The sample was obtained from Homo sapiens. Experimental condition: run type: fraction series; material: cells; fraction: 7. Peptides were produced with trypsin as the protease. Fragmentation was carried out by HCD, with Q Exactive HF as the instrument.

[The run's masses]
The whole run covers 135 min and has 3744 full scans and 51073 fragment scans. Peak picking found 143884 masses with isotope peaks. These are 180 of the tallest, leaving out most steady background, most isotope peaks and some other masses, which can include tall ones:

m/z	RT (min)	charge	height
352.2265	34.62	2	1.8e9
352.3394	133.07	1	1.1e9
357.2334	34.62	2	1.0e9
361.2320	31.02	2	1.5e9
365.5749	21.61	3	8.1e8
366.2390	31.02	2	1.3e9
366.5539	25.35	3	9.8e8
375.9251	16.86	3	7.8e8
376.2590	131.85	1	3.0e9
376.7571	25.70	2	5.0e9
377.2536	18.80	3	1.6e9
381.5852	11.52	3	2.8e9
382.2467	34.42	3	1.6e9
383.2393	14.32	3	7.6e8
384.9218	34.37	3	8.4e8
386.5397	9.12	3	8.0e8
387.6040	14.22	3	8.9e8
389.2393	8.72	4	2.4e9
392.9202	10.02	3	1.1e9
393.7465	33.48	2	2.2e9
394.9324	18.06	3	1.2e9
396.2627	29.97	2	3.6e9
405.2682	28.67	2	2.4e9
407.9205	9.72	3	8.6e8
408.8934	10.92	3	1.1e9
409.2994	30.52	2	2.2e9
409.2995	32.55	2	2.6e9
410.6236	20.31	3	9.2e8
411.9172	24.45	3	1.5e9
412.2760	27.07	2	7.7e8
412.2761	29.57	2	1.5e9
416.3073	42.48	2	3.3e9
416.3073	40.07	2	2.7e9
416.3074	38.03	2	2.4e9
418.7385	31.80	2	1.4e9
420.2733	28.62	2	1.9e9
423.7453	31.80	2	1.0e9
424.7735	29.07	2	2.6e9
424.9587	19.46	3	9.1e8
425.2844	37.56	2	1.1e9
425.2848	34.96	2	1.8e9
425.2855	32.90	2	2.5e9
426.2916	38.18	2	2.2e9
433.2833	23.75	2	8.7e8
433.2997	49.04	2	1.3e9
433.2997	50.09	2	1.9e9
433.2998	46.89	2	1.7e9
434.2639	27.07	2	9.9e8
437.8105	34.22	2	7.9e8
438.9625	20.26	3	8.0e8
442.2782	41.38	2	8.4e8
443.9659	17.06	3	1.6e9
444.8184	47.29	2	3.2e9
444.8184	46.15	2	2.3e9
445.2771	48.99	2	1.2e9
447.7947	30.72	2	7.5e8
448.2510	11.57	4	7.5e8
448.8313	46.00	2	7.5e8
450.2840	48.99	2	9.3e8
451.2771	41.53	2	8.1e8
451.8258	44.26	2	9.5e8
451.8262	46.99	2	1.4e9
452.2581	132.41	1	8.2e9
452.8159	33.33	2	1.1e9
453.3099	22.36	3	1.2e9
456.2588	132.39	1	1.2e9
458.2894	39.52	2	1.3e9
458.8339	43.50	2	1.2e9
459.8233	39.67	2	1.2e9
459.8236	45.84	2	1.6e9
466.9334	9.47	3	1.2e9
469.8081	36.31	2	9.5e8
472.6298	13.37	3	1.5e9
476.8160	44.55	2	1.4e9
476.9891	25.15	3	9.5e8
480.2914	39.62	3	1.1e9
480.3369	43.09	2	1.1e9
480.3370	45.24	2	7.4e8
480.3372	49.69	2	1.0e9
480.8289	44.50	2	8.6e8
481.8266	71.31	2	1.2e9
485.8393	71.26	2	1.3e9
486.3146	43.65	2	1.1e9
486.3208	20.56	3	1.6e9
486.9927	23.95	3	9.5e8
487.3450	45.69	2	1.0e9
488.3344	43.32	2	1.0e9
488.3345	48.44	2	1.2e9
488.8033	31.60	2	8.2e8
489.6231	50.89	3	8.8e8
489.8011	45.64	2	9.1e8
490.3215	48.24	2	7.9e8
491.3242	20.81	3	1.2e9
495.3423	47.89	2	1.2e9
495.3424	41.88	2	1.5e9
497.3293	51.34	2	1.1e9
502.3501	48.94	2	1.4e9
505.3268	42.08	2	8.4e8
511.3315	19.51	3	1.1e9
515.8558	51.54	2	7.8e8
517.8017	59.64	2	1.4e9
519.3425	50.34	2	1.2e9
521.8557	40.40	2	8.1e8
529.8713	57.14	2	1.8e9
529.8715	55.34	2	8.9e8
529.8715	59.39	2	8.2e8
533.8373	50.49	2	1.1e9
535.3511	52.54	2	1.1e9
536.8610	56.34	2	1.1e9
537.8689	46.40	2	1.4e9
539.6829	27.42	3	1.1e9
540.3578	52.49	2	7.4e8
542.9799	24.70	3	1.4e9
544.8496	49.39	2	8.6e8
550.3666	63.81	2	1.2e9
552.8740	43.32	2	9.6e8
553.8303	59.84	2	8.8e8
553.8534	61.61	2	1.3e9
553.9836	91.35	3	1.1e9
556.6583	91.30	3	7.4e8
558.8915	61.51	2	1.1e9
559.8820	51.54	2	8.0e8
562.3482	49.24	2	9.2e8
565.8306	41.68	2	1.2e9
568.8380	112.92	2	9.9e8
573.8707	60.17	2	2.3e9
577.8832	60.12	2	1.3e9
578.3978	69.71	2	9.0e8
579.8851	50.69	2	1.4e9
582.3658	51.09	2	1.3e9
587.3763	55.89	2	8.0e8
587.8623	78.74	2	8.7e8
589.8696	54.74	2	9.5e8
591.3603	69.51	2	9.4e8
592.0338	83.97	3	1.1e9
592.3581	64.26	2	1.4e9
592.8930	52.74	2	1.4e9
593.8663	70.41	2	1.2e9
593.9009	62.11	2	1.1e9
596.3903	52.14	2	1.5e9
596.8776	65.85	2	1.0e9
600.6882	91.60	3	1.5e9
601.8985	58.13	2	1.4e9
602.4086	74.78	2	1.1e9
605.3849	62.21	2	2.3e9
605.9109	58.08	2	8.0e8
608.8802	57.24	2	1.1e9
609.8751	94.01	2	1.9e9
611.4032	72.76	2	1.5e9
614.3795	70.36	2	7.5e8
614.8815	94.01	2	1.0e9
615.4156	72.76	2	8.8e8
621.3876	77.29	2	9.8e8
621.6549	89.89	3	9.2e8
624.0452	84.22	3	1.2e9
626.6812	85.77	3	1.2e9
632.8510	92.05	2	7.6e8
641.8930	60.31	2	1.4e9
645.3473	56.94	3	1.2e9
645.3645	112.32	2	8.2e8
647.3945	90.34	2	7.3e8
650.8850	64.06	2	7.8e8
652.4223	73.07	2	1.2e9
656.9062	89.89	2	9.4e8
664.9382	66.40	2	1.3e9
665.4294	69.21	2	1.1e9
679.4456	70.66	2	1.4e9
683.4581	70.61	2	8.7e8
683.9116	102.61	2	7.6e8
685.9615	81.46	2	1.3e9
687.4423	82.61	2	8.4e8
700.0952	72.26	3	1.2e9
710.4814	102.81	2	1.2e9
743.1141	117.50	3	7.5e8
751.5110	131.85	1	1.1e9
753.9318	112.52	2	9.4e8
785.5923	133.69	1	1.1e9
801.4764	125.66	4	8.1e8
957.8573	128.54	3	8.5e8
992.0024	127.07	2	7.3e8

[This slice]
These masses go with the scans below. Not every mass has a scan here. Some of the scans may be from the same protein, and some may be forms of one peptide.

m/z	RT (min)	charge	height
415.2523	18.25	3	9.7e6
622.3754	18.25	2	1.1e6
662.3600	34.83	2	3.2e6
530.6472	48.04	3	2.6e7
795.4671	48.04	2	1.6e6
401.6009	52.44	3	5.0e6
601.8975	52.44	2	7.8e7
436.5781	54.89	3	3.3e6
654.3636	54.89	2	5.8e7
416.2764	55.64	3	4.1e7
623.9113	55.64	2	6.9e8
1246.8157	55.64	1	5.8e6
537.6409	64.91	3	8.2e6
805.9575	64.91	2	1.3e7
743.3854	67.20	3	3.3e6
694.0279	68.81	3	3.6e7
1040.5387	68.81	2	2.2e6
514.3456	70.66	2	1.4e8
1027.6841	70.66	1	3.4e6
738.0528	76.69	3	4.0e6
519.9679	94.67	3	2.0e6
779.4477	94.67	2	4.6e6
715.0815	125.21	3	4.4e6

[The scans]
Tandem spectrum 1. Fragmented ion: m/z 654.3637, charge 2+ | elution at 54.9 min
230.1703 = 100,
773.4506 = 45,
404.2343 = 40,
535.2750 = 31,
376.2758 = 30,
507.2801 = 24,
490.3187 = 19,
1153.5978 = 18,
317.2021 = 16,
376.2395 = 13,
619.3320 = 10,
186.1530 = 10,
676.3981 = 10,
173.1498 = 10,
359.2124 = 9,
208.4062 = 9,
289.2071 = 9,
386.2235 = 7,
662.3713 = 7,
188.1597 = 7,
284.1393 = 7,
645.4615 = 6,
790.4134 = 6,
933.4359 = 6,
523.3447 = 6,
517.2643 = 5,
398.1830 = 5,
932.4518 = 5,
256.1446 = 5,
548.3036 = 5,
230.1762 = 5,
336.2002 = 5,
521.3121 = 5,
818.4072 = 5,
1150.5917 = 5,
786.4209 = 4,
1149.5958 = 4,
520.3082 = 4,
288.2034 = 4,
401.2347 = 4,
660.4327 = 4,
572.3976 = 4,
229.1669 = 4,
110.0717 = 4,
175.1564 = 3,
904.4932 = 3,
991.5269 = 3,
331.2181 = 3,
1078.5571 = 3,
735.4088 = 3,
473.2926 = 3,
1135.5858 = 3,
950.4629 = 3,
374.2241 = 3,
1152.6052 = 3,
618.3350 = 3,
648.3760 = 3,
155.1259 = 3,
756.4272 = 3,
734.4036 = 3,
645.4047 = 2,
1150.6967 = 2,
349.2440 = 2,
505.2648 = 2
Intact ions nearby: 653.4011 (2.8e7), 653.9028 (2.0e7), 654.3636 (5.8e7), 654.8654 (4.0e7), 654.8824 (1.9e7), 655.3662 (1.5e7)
Candidates, best first:
1) (tmt)-SSMPWNK(tmt): firm
Labelled peaks:
- y1, 376.2758
- y2, 490.3187
- y3, 676.3981
- y4, 773.4506
- y5, 904.4932
- y6, 991.5269
- b1, 317.2021
- b2, 404.2343
- b3, 535.2750
- b5, 818.4072
- b6, 932.4518
- y2-NH3, 473.2926
- y4-NH3, 756.4272
- b2-H2O, 386.2235
- b3-H2O, 517.2643
- a1, 289.2071
- a2, 376.2395
- a3, 507.2801
- a5, 790.4134
- int. PW-CO, 256.1446
- int. PW, 284.1393
- int. PWN, 398.1830
- intact tag, 230.1703

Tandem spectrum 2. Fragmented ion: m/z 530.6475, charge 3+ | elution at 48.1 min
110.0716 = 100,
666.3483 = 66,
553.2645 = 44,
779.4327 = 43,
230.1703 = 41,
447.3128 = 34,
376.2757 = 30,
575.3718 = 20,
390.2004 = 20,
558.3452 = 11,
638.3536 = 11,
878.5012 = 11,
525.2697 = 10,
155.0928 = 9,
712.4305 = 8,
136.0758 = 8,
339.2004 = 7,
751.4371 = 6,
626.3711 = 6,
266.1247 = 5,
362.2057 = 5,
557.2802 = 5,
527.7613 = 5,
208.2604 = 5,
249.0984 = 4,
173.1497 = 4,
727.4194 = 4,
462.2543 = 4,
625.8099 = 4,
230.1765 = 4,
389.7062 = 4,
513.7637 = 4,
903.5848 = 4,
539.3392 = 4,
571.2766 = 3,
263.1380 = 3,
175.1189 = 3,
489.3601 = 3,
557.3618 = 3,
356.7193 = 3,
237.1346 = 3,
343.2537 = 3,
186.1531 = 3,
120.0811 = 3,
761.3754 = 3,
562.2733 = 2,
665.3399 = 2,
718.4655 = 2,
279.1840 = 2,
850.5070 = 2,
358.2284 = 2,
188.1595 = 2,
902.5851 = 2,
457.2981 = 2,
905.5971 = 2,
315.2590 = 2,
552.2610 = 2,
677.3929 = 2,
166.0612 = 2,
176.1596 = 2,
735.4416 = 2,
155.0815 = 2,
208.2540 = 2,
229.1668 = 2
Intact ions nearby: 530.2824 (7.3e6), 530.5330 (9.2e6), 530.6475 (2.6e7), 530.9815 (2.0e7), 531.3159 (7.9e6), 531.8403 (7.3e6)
Candidates, best first:
1) (tmt)-C(cam)YLLVHQAK(tmt): firm
Labelled peaks:
- y1, 376.2757
- y2, 447.3128
- y3, 575.3718
- y4, 712.4305
- y4^2, 356.7193
- b1, 390.2004
- b2, 553.2645
- b3, 666.3483
- b4, 779.4327
- b5, 878.5012
- y3-H2O, 557.3618
- y3-NH3, 558.3452
- a1, 362.2057
- a2, 525.2697
- a3, 638.3536
- a4, 751.4371
- a5, 850.5070
- int. VH, 237.1346
- int. HQ, 266.1247
- immonium H, 110.0716
- immonium Y, 136.0758
- intact tag, 230.1703

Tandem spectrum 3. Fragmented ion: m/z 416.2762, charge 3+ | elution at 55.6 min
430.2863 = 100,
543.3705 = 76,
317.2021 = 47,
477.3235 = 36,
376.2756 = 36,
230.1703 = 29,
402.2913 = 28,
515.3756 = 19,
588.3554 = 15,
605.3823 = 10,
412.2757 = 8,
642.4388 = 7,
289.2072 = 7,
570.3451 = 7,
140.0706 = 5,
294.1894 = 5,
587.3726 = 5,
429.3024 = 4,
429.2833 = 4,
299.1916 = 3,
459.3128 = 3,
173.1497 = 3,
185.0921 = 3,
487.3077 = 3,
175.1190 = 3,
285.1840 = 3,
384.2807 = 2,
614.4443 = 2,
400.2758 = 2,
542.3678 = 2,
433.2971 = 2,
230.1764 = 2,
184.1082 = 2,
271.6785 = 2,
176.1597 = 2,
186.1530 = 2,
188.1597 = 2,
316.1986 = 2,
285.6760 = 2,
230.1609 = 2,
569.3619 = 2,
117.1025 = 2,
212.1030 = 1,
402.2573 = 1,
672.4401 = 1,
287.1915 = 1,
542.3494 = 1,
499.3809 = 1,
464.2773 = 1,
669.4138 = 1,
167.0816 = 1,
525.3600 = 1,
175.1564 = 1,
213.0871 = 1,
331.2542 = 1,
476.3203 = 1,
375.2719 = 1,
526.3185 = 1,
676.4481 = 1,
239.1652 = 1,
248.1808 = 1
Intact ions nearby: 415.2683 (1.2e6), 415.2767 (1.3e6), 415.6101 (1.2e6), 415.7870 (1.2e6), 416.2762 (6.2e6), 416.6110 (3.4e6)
Candidates, best first:
1) (tmt)-SLLVQTK(tmt): firm
Labelled peaks:
- y1, 376.2756
- y2, 477.3235
- y2^2, 239.1652
- y3, 605.3823
- b1, 317.2021
- b2, 430.2863
- b3, 543.3705
- b4, 642.4388
- y2-H2O, 459.3128
- y2-H2O^2, 230.1609
- y3-H2O, 587.3726
- y3-NH3, 588.3554
- y3-H2O^2, 294.1894
- b2-H2O, 412.2757
- b3-H2O, 525.3600
- a1, 289.2072
- a2, 402.2913
- a3, 515.3756
- a4, 614.4443
- intact tag, 230.1703

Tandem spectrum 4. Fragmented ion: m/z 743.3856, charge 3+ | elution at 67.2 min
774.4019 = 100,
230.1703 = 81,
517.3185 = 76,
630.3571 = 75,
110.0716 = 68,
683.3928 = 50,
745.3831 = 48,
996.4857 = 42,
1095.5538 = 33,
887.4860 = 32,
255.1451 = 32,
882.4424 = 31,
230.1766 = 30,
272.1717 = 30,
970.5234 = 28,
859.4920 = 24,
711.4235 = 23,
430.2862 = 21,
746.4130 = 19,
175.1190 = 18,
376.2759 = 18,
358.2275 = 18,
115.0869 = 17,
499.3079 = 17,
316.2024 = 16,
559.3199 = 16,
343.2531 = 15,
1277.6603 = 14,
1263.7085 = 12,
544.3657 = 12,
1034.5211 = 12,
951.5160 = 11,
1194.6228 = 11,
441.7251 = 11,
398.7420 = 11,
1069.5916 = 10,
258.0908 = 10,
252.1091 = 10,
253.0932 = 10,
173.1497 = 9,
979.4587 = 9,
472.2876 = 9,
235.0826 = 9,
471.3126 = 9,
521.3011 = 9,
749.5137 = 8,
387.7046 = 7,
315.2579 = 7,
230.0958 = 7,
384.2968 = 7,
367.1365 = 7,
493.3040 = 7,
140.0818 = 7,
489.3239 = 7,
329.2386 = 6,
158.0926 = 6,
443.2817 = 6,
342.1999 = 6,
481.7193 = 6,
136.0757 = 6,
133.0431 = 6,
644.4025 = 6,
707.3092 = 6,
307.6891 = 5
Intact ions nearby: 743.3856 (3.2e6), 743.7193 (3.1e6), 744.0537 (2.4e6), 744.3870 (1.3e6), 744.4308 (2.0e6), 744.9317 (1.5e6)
Candidates, best first:
1) (tmt)-LSSPC(cam)IM(ox)VVNHDASSIPR: firm
Labelled peaks:
- y1, 175.1190
- y2, 272.1717
- y4, 472.2876
- y5, 559.3199
- y6, 630.3571
- y7, 745.3831
- y8, 882.4424
- y8^2, 441.7251
- y9, 996.4857
- y10, 1095.5538
- y11, 1194.6228
- b1, 343.2531
- b2, 430.2862
- b3, 517.3185
- b5, 774.4019
- b6, 887.4860
- b7, 1034.5211
- y1-NH3, 158.0926
- y2-NH3, 255.1451
- y9-NH3, 979.4587
- y12-CH4SO, 1277.6603
- b3-H2O, 499.3079
- b7-CH4SO, 970.5234
- b8-CH4SO, 1069.5916
- a1, 315.2579
- a3, 489.3239
- a6, 859.4920
- int. PC(cam)-CO, 230.0958
- int. NH, 252.1091
- int. HD, 253.0932
- int. PC(cam), 258.0908
- int. NHD, 367.1365
- immonium H, 110.0716
- immonium C(cam), 133.0431
- intact tag, 230.1703

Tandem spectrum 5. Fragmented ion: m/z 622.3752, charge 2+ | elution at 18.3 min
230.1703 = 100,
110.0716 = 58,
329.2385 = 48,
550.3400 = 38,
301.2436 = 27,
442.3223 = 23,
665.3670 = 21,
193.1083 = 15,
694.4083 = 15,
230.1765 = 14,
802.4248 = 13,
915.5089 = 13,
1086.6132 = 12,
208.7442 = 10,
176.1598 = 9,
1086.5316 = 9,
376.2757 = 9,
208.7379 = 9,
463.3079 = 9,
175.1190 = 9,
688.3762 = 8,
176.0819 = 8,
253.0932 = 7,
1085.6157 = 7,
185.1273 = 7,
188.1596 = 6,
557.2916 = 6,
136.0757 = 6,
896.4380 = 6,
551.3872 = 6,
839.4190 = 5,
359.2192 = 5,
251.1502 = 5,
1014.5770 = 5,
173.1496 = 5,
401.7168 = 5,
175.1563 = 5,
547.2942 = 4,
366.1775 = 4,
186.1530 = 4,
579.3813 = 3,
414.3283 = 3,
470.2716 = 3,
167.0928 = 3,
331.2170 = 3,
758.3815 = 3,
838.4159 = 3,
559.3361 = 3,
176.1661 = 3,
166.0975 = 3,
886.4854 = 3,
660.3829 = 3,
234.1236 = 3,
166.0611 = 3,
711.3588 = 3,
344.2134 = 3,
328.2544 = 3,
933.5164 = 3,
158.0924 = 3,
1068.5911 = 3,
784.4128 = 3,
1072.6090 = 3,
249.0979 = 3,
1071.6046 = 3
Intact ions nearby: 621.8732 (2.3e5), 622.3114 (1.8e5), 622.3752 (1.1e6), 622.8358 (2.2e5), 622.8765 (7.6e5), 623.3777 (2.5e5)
Candidates, best first:
1) (tmt)-VLHDSSK(tmt): firm
Labelled peaks:
- y1, 376.2757
- y2, 463.3079
- y3, 550.3400
- y4, 665.3670
- y5, 802.4248
- y5^2, 401.7168
- y6, 915.5089
- b1, 329.2385
- b2, 442.3223
- b3, 579.3813
- b4, 694.4083
- y5-H2O, 784.4128
- a1, 301.2436
- a2, 414.3283
- a3, 551.3872
- int. LH, 251.1502
- int. HD, 253.0932
- int. LHD, 366.1775
- immonium H, 110.0716
- intact tag, 230.1703

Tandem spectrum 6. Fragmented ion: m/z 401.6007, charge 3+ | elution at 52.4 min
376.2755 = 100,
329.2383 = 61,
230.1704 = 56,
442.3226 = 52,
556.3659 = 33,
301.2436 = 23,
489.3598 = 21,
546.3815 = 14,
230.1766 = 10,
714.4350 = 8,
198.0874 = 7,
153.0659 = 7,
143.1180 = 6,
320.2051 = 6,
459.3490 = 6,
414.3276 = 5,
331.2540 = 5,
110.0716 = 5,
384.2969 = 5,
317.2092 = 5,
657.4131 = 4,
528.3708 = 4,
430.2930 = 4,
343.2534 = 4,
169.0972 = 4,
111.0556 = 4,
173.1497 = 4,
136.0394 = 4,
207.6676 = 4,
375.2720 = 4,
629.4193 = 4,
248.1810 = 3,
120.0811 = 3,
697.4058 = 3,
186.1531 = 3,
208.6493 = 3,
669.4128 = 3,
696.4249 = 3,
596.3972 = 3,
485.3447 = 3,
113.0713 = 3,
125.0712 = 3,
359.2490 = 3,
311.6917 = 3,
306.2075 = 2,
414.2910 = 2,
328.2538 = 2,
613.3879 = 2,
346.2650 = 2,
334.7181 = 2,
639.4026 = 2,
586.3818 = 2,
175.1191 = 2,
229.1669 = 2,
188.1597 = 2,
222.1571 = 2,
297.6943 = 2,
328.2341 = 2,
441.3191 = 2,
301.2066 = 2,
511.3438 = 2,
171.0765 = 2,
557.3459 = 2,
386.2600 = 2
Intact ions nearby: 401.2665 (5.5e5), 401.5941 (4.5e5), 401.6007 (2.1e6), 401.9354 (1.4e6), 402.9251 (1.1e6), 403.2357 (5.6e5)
Candidates, best first:
1) (tmt)-VINTGIK(tmt): firm
Labelled peaks:
- y1, 376.2755
- y2, 489.3598
- y3, 546.3815
- b1, 329.2383
- b2, 442.3226
- b3, 556.3659
- b4, 657.4131
- b5, 714.4350
- y1-NH3, 359.2490
- y4-H2O, 629.4193
- b4-H2O, 639.4026
- b5-H2O, 696.4249
- b5-NH3, 697.4058
- a1, 301.2436
- a2, 414.3276
- a3, 528.3708
- intact tag, 230.1704

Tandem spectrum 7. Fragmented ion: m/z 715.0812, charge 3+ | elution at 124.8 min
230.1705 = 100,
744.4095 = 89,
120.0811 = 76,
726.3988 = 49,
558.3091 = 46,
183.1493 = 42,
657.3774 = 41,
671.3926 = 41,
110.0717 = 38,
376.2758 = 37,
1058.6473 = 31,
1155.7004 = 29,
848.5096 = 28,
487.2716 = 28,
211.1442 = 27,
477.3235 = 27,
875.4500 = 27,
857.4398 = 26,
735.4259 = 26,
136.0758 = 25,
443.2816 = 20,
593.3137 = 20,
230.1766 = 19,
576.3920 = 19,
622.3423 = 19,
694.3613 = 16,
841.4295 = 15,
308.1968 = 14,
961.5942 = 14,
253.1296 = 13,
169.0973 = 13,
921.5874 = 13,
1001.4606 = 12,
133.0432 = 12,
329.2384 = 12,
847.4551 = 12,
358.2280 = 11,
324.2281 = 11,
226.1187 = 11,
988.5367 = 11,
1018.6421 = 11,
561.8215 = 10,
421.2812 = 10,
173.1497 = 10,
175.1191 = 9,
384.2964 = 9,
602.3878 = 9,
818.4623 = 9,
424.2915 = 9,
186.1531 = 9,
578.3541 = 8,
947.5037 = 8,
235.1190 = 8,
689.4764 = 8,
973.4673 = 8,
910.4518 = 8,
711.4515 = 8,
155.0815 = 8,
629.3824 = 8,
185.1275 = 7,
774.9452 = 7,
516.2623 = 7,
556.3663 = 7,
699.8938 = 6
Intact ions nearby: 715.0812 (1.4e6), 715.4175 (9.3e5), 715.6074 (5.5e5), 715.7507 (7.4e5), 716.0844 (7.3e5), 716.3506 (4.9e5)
Candidates, best first:
1) (tmt)-QEAVSMIPPLLLNVRPH: firm
Labelled peaks:
- y2, 253.1296
- y5, 622.3423
- y6, 735.4259
- y7, 848.5096
- y8, 961.5942
- y9, 1058.6473
- y10, 1155.7004
- y10^2, 578.3541
- b1, 358.2280
- b2, 487.2716
- b3, 558.3091
- b4, 657.3774
- b5, 744.4095
- b6, 875.4500
- b7, 988.5367
- y2-H2O, 235.1190
- b5-H2O, 726.3988
- b6-H2O, 857.4398
- a4, 629.3824
- a6, 847.4551
- int. IP-CO, 183.1493
- int. IP, 211.1442
- int. IPP, 308.1968
- int. PLL, 324.2281
- int. IPPL, 421.2812
- immonium H, 110.0717
- intact tag, 230.1705

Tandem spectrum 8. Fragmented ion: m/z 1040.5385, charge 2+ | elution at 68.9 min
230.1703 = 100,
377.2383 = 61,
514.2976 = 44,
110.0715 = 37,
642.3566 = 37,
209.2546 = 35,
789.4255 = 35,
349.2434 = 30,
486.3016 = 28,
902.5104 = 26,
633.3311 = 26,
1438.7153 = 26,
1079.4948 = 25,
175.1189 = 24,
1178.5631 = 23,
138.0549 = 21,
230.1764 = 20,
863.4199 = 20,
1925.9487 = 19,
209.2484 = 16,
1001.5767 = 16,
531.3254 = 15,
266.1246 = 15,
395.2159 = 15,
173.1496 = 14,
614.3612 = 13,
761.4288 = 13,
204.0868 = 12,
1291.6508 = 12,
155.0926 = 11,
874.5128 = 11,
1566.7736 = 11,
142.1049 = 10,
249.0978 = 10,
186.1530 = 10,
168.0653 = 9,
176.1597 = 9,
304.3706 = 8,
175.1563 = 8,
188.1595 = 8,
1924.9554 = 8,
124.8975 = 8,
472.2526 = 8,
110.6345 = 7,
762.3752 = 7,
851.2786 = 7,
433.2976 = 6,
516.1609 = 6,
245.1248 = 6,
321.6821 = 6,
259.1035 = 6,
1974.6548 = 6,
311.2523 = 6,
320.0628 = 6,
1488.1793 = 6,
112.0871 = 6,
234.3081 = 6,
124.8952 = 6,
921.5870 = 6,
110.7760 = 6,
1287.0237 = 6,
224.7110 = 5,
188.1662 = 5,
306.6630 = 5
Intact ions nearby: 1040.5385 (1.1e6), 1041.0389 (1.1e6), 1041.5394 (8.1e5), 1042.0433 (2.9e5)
Candidates, best first:
1) (tmt)-FHQFLVSETESGNISR: firm
Labelled peaks:
- y1, 175.1189
- y6, 633.3311
- y7, 762.3752
- y8, 863.4199
- y10, 1079.4948
- y11, 1178.5631
- y12, 1291.6508
- y13, 1438.7153
- y14, 1566.7736
- b1, 377.2383
- b2, 514.2976
- b3, 642.3566
- b4, 789.4255
- b5, 902.5104
- b6, 1001.5767
- y2-NH3, 245.1248
- y4-NH3, 472.2526
- a1, 349.2434
- a2, 486.3016
- a3, 614.3612
- a4, 761.4288
- a5, 874.5128
- int. SGN, 259.1035
- int. HQ, 266.1246
- immonium H, 110.0715
- immonium R-NH3, 112.0871
- intact tag, 230.1703

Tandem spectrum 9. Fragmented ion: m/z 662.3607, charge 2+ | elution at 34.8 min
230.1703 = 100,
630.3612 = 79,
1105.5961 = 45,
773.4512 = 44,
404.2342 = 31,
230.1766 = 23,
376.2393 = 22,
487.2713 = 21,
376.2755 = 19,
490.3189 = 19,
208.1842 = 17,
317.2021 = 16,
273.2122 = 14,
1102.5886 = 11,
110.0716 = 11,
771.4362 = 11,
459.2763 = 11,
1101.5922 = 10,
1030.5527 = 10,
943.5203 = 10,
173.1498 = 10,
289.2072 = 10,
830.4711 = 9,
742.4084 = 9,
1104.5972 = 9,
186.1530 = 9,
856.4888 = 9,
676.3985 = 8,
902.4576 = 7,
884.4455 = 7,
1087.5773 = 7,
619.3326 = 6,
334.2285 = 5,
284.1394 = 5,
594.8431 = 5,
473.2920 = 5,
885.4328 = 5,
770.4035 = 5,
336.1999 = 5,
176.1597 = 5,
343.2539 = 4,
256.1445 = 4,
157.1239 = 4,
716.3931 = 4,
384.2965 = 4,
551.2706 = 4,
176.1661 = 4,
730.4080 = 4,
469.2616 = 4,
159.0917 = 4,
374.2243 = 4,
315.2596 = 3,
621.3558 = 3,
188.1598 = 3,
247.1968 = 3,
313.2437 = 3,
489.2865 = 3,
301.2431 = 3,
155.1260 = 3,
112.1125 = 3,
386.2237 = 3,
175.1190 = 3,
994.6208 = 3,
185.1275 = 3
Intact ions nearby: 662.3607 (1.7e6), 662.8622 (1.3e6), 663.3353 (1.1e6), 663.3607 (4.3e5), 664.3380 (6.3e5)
Relative to scan 1, this peptide measures about 15.99 Da heavier. Shared peaks include scan 1's b1, b2, y1, y2, y3 and y4. Moved by the same mass: scan 1's b3 to 551.2706.
Candidates, best first:
1) (tmt)-SSM(ox)PWNK(tmt): firm
Labelled peaks:
- y1, 376.2755
- y2, 490.3189
- y3, 676.3985
- y4, 773.4512
- b1, 317.2021
- b2, 404.2342
- b3, 551.2706
- y2-NH3, 473.2920
- y5-CH4SO, 856.4888
- y6-CH4SO, 943.5203
- b2-H2O, 386.2237
- b3-CH4SO, 487.2713
- b5-CH4SO, 770.4035
- b6-CH4SO, 884.4455
- a1, 289.2072
- a2, 376.2393
- prec-CH4SO^2, 630.3612
- immonium W, 159.0917
- intact tag, 230.1703

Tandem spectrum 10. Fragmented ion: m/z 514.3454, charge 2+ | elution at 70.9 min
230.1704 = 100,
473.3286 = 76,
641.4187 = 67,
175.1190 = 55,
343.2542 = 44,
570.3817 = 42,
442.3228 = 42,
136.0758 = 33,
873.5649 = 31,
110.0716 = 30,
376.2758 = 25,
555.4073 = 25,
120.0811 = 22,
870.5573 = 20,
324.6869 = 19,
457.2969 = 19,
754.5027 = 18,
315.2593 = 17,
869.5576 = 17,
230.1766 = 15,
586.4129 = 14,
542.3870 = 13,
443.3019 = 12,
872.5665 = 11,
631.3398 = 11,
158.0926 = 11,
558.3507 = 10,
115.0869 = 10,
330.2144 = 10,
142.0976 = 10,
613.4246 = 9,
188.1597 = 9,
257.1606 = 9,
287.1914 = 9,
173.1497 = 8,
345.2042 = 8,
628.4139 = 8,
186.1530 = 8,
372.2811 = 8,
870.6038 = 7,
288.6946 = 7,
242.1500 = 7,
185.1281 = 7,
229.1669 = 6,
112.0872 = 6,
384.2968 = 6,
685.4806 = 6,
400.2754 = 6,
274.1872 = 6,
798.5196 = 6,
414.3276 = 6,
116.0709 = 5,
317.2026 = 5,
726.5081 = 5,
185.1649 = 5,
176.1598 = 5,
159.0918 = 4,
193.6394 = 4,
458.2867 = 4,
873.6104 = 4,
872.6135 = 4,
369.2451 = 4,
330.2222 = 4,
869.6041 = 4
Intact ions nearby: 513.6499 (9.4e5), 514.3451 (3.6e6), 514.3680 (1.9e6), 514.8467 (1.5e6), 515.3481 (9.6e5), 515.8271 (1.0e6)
Candidates, best first:
1) (tmt)-GIGLAIVR: firm
Labelled peaks:
- y1, 175.1190
- y2, 274.1872
- y6, 628.4139
- b1, 287.1914
- b2, 400.2754
- b3, 457.2969
- b4, 570.3817
- b5, 641.4187
- b6, 754.5027
- y1-NH3, 158.0926
- y2-NH3, 257.1606
- a2, 372.2811
- a4, 542.3870
- a5, 613.4246
- a6, 726.5081
- int. GLA, 242.1500
- immonium R-NH3, 112.0872
- intact tag, 230.1704

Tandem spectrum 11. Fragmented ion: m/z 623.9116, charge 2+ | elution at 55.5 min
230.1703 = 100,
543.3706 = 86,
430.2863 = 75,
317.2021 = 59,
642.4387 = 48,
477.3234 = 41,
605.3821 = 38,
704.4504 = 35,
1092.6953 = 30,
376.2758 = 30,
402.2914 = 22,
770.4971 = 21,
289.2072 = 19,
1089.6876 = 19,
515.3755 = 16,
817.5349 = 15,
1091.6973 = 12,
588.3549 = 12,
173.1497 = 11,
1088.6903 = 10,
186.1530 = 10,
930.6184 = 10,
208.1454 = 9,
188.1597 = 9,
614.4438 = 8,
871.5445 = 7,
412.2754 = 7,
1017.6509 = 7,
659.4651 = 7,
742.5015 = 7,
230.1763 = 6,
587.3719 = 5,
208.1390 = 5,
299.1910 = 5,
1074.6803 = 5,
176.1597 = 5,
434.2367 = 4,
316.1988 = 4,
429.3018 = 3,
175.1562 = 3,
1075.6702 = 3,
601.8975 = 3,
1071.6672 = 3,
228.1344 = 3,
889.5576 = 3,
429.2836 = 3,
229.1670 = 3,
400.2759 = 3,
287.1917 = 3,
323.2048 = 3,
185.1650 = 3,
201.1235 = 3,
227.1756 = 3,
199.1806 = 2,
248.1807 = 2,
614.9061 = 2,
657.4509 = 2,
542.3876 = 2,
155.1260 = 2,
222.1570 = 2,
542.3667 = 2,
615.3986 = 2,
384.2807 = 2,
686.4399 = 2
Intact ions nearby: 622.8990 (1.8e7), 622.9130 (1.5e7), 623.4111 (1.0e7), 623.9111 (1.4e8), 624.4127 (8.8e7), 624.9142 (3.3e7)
The same neutral mass as scan 3, in a different charge state and at about the same time. Shared peaks include that scan's b1, b2, b3, b4, y1, y2 and y3.
Candidates, best first:
1) (tmt)-SLLVQTK(tmt): firm
Labelled peaks:
- y1, 376.2758
- y2, 477.3234
- y3, 605.3821
- y4, 704.4504
- y5, 817.5349
- y6, 930.6184
- b1, 317.2021
- b2, 430.2863
- b3, 543.3706
- b4, 642.4387
- b5, 770.4971
- b6, 871.5445
- y3-H2O, 587.3719
- y3-NH3, 588.3549
- y4-H2O, 686.4399
- b2-H2O, 412.2754
- a1, 289.2072
- a2, 402.2914
- a3, 515.3755
- a4, 614.4438
- a5, 742.5015
- prec-H2O^2, 614.9061
- prec-NH3^2, 615.3986
- int. LL-CO, 199.1806
- int. LL, 227.1756
- int. VQ, 228.1344
- intact tag, 230.1703

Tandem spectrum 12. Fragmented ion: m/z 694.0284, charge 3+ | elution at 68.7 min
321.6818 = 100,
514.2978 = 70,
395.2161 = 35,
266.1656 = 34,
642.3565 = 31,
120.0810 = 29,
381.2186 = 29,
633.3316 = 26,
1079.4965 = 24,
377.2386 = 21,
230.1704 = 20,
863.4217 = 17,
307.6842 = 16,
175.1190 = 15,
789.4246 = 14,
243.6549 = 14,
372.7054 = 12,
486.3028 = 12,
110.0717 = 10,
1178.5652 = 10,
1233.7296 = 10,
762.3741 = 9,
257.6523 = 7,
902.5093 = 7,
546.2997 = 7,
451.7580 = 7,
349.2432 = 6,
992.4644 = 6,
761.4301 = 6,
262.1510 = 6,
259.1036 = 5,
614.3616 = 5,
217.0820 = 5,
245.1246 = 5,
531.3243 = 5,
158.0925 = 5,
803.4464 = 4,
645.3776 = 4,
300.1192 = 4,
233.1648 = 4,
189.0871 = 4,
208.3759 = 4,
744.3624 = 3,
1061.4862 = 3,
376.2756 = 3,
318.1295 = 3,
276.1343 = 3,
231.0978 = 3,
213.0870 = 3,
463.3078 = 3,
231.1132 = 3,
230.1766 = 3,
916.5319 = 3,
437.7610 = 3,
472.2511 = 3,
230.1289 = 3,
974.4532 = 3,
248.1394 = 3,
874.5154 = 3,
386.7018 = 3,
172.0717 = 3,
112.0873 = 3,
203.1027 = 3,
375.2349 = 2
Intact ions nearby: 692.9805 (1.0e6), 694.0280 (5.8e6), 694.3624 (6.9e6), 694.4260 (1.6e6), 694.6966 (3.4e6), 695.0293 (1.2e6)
The same neutral mass as scan 8, at another charge and at about the same time. Shared peaks include scan 8's b4, b5, y1, y6, y7, y8, y10 and y11.
Candidates, best first:
1) (tmt)-FHQFLVSETESGNISR: firm
Labelled peaks:
- y1, 175.1190
- y2, 262.1510
- y3, 375.2349
- y5, 546.2997
- y6, 633.3316
- y7, 762.3741
- y8, 863.4217
- y9, 992.4644
- y10, 1079.4965
- y11, 1178.5652
- b1, 377.2386
- b2, 514.2978
- b2^2, 257.6523
- b3, 642.3565
- b3^2, 321.6818
- b4, 789.4246
- b4^2, 395.2161
- b5, 902.5093
- b5^2, 451.7580
- y1-NH3, 158.0925
- y2-NH3, 245.1246
- y4-NH3, 472.2511
- y7-H2O, 744.3624
- y9-H2O, 974.4532
- y10-H2O, 1061.4862
- b4-NH3^2, 386.7018
- a1, 349.2432
- a2, 486.3028
- a3, 614.3616
- a4, 761.4301
- a5, 874.5154
- int. GN, 172.0717
- int. SE-CO, 189.0871
- int. ET-CO, 203.1027
- int. ET-H2O, 213.0870
- int. SE, 217.0820
- int. ET, 231.0978
- int. QF-CO, 248.1394
- int. SGN, 259.1036
- int. QF, 276.1343
- int. SET-H2O, 300.1192
- int. SET, 318.1295
- immonium H, 110.0717
- immonium R-NH3, 112.0873
- immonium F, 120.0810
- intact tag, 230.1704

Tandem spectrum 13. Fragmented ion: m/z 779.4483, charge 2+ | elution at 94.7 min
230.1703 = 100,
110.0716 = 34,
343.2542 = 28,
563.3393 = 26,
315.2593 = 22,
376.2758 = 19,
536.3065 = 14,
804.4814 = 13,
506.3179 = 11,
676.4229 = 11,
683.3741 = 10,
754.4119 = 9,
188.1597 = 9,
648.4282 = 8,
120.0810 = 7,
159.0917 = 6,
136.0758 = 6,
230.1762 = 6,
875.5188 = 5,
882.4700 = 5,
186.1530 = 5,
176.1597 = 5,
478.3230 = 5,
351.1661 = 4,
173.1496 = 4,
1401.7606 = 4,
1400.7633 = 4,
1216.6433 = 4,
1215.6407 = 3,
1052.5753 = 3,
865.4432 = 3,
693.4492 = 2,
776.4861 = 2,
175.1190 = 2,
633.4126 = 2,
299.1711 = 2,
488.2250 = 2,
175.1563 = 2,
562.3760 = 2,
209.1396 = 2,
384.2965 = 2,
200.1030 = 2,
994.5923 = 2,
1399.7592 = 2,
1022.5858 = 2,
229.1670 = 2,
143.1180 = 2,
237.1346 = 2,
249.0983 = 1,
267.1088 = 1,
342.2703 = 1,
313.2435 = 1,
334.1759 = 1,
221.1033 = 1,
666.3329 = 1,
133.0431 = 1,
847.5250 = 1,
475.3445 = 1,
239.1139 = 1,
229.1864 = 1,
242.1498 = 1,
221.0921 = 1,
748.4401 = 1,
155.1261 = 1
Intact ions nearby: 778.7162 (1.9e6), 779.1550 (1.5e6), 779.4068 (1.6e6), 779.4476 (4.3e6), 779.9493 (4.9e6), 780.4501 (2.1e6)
Candidates, best first:
1) (tmt)-LYGIQAFC(cam)K(tmt): firm
Labelled peaks:
- y1, 376.2758
- y2, 536.3065
- y3, 683.3741
- y4, 754.4119
- y5, 882.4700
- y7, 1052.5753
- y8, 1215.6407
- b1, 343.2542
- b2, 506.3179
- b3, 563.3393
- b4, 676.4229
- b5, 804.4814
- b6, 875.5188
- b7, 1022.5858
- y5-NH3, 865.4432
- a1, 315.2593
- a2, 478.3230
- a4, 648.4282
- a5, 776.4861
- a6, 847.5250
- a7, 994.5923
- int. QA, 200.1030
- int. YG, 221.0921
- int. IQ, 242.1498
- int. GIQ, 299.1711
- int. YGI, 334.1759
- immonium F, 120.0810
- immonium C(cam), 133.0431
- immonium Y, 136.0758
- intact tag, 230.1703
- y8 isotope, 1216.6433

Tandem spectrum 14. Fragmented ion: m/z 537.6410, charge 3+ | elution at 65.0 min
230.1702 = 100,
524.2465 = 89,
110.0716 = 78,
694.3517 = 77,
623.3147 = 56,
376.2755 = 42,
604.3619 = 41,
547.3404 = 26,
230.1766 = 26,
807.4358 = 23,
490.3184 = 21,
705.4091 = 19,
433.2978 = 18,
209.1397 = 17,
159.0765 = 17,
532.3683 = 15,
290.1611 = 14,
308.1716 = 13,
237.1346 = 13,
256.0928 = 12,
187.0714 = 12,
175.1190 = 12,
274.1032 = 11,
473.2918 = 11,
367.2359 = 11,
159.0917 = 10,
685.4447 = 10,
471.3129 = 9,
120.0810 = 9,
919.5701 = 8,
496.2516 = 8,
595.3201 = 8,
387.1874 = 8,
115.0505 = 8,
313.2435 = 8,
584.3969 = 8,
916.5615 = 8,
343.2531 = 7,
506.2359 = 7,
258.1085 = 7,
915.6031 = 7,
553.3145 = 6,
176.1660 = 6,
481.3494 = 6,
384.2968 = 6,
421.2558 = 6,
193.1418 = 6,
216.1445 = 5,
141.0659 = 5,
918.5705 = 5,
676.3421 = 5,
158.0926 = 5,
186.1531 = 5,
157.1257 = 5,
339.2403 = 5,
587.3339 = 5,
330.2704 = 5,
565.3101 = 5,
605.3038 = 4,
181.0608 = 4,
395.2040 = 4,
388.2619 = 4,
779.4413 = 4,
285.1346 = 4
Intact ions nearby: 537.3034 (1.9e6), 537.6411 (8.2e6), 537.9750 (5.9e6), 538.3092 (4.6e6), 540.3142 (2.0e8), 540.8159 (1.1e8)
Candidates, best first:
1) (ac)-SSGIHVALVTGGNK(tmt): firm
Labelled peaks:
- y1, 376.2755
- y2, 490.3184
- y3, 547.3404
- y4, 604.3619
- y5, 705.4091
- b3, 274.1032
- b4, 387.1874
- b5, 524.2465
- b6, 623.3147
- b7, 694.3517
- b8, 807.4358
- y2-NH3, 473.2918
- y4-NH3, 587.3339
- b3-H2O, 256.0928
- b5-H2O, 506.2359
- b6-H2O, 605.3038
- b7-H2O, 676.3421
- a5, 496.2516
- a6, 595.3201
- a8, 779.4413
- int. GG, 115.0505
- int. TG-H2O, 141.0659
- int. TG, 159.0765
- int. HV-CO, 209.1397
- int. HV, 237.1346
- int. GIH, 308.1716
- int. SGIH, 395.2040
- int. IHVA, 421.2558
- immonium H, 110.0716
- intact tag, 230.1702

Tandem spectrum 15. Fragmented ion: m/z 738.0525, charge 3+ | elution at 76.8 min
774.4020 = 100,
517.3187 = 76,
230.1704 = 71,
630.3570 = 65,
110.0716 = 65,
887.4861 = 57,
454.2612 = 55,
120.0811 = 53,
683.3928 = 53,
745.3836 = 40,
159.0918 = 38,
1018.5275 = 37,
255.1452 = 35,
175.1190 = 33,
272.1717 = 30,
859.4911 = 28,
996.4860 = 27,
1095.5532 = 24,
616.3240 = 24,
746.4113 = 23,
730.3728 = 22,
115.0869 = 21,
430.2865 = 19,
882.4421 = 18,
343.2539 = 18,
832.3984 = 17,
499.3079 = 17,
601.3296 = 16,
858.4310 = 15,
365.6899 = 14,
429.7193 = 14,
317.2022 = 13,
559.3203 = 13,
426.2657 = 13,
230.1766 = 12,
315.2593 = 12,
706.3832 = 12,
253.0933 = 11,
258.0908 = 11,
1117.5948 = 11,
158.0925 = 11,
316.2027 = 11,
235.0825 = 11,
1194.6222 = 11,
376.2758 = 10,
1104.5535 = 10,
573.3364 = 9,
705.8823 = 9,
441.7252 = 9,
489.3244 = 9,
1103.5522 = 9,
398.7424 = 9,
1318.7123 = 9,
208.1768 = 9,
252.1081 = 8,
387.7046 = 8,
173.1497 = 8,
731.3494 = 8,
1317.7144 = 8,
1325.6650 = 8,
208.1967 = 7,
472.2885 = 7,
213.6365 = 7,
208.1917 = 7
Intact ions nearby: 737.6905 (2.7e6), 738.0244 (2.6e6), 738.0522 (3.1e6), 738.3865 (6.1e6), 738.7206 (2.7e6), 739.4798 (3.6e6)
Against scan 4, this peptide measures about 16.00 Da lighter. The peaks in common include that scan's y5, y6, y7, y8, y8^2, y9, y10 and y11. Moved by the same mass: scan 4's b7 to 1018.5275.
Candidates, best first:
1) (tmt)-LSSPC(cam)IMVVNHDASSIPR: firm
Labelled peaks:
- y1, 175.1190
- y2, 272.1717
- y4, 472.2885
- y5, 559.3203
- y6, 630.3570
- y7, 745.3836
- y8, 882.4421
- y8^2, 441.7252
- y9, 996.4860
- y10, 1095.5532
- y11, 1194.6222
- y12, 1325.6650
- b1, 343.2539
- b2, 430.2865
- b3, 517.3187
- b5, 774.4020
- b6, 887.4861
- b7, 1018.5275
- b8, 1117.5948
- y1-NH3, 158.0925
- y2-NH3, 255.1452
- b3-H2O, 499.3079
- a1, 315.2593
- a3, 489.3244
- a5, 746.4113
- a6, 859.4911
- int. NH, 252.1081
- int. HD, 253.0933
- int. PC(cam), 258.0908
- immonium H, 110.0716
- intact tag, 230.1704

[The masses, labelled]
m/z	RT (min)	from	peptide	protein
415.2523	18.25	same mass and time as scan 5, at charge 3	(tmt)-VLHDSSK(tmt)	SART3
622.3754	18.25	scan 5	(tmt)-VLHDSSK(tmt)	SART3
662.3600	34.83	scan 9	(tmt)-SSM(ox)PWNK(tmt)	NSUN2
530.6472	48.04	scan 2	(tmt)-C(cam)YLLVHQAK(tmt)	NSUN2
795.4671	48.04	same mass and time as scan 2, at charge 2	(tmt)-C(cam)YLLVHQAK(tmt)	NSUN2
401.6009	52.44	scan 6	(tmt)-VINTGIK(tmt)	NSUN2
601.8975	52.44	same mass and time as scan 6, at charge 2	(tmt)-VINTGIK(tmt)	NSUN2
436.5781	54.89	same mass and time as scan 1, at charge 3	(tmt)-SSMPWNK(tmt)	NSUN2
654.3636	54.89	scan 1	(tmt)-SSMPWNK(tmt)	NSUN2
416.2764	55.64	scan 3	(tmt)-SLLVQTK(tmt)	RPL3
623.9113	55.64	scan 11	(tmt)-SLLVQTK(tmt)	RPL3
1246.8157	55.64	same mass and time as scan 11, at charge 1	(tmt)-SLLVQTK(tmt)	RPL3
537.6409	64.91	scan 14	(ac)-SSGIHVALVTGGNK(tmt)	CBR1
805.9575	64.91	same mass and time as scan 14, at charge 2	(ac)-SSGIHVALVTGGNK(tmt)	CBR1
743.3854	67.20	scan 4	(tmt)-LSSPC(cam)IM(ox)VVNHDASSIPR	NSUN2
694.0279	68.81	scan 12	(tmt)-FHQFLVSETESGNISR	NSUN2
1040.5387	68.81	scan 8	(tmt)-FHQFLVSETESGNISR	NSUN2
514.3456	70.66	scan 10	(tmt)-GIGLAIVR	CBR1
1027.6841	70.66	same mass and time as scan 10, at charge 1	(tmt)-GIGLAIVR	CBR1
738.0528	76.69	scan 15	(tmt)-LSSPC(cam)IMVVNHDASSIPR	NSUN2
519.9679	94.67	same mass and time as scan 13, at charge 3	(tmt)-LYGIQAFC(cam)K(tmt)	GRPEL1
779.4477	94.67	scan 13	(tmt)-LYGIQAFC(cam)K(tmt)	GRPEL1
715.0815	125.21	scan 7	(tmt)-QEAVSMIPPLLLNVRPH	NSUN2

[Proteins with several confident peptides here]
- Scans 1, 2, 4, 6, 7, 8, 9, 12 and 15: 6 peptides of RNA cytosine C(5)-methyltransferase NSUN2 (NSUN2, Q08J23). These scans cover residues 145-177, 221-229, 231-248, 431-437 and 580-586 of its 767 residues.
- Scans 10 and 14: 2 peptides of Carbonyl reductase [NADPH] 1 (CBR1, P16152). These scans cover residues 2-23 of its 277 residues.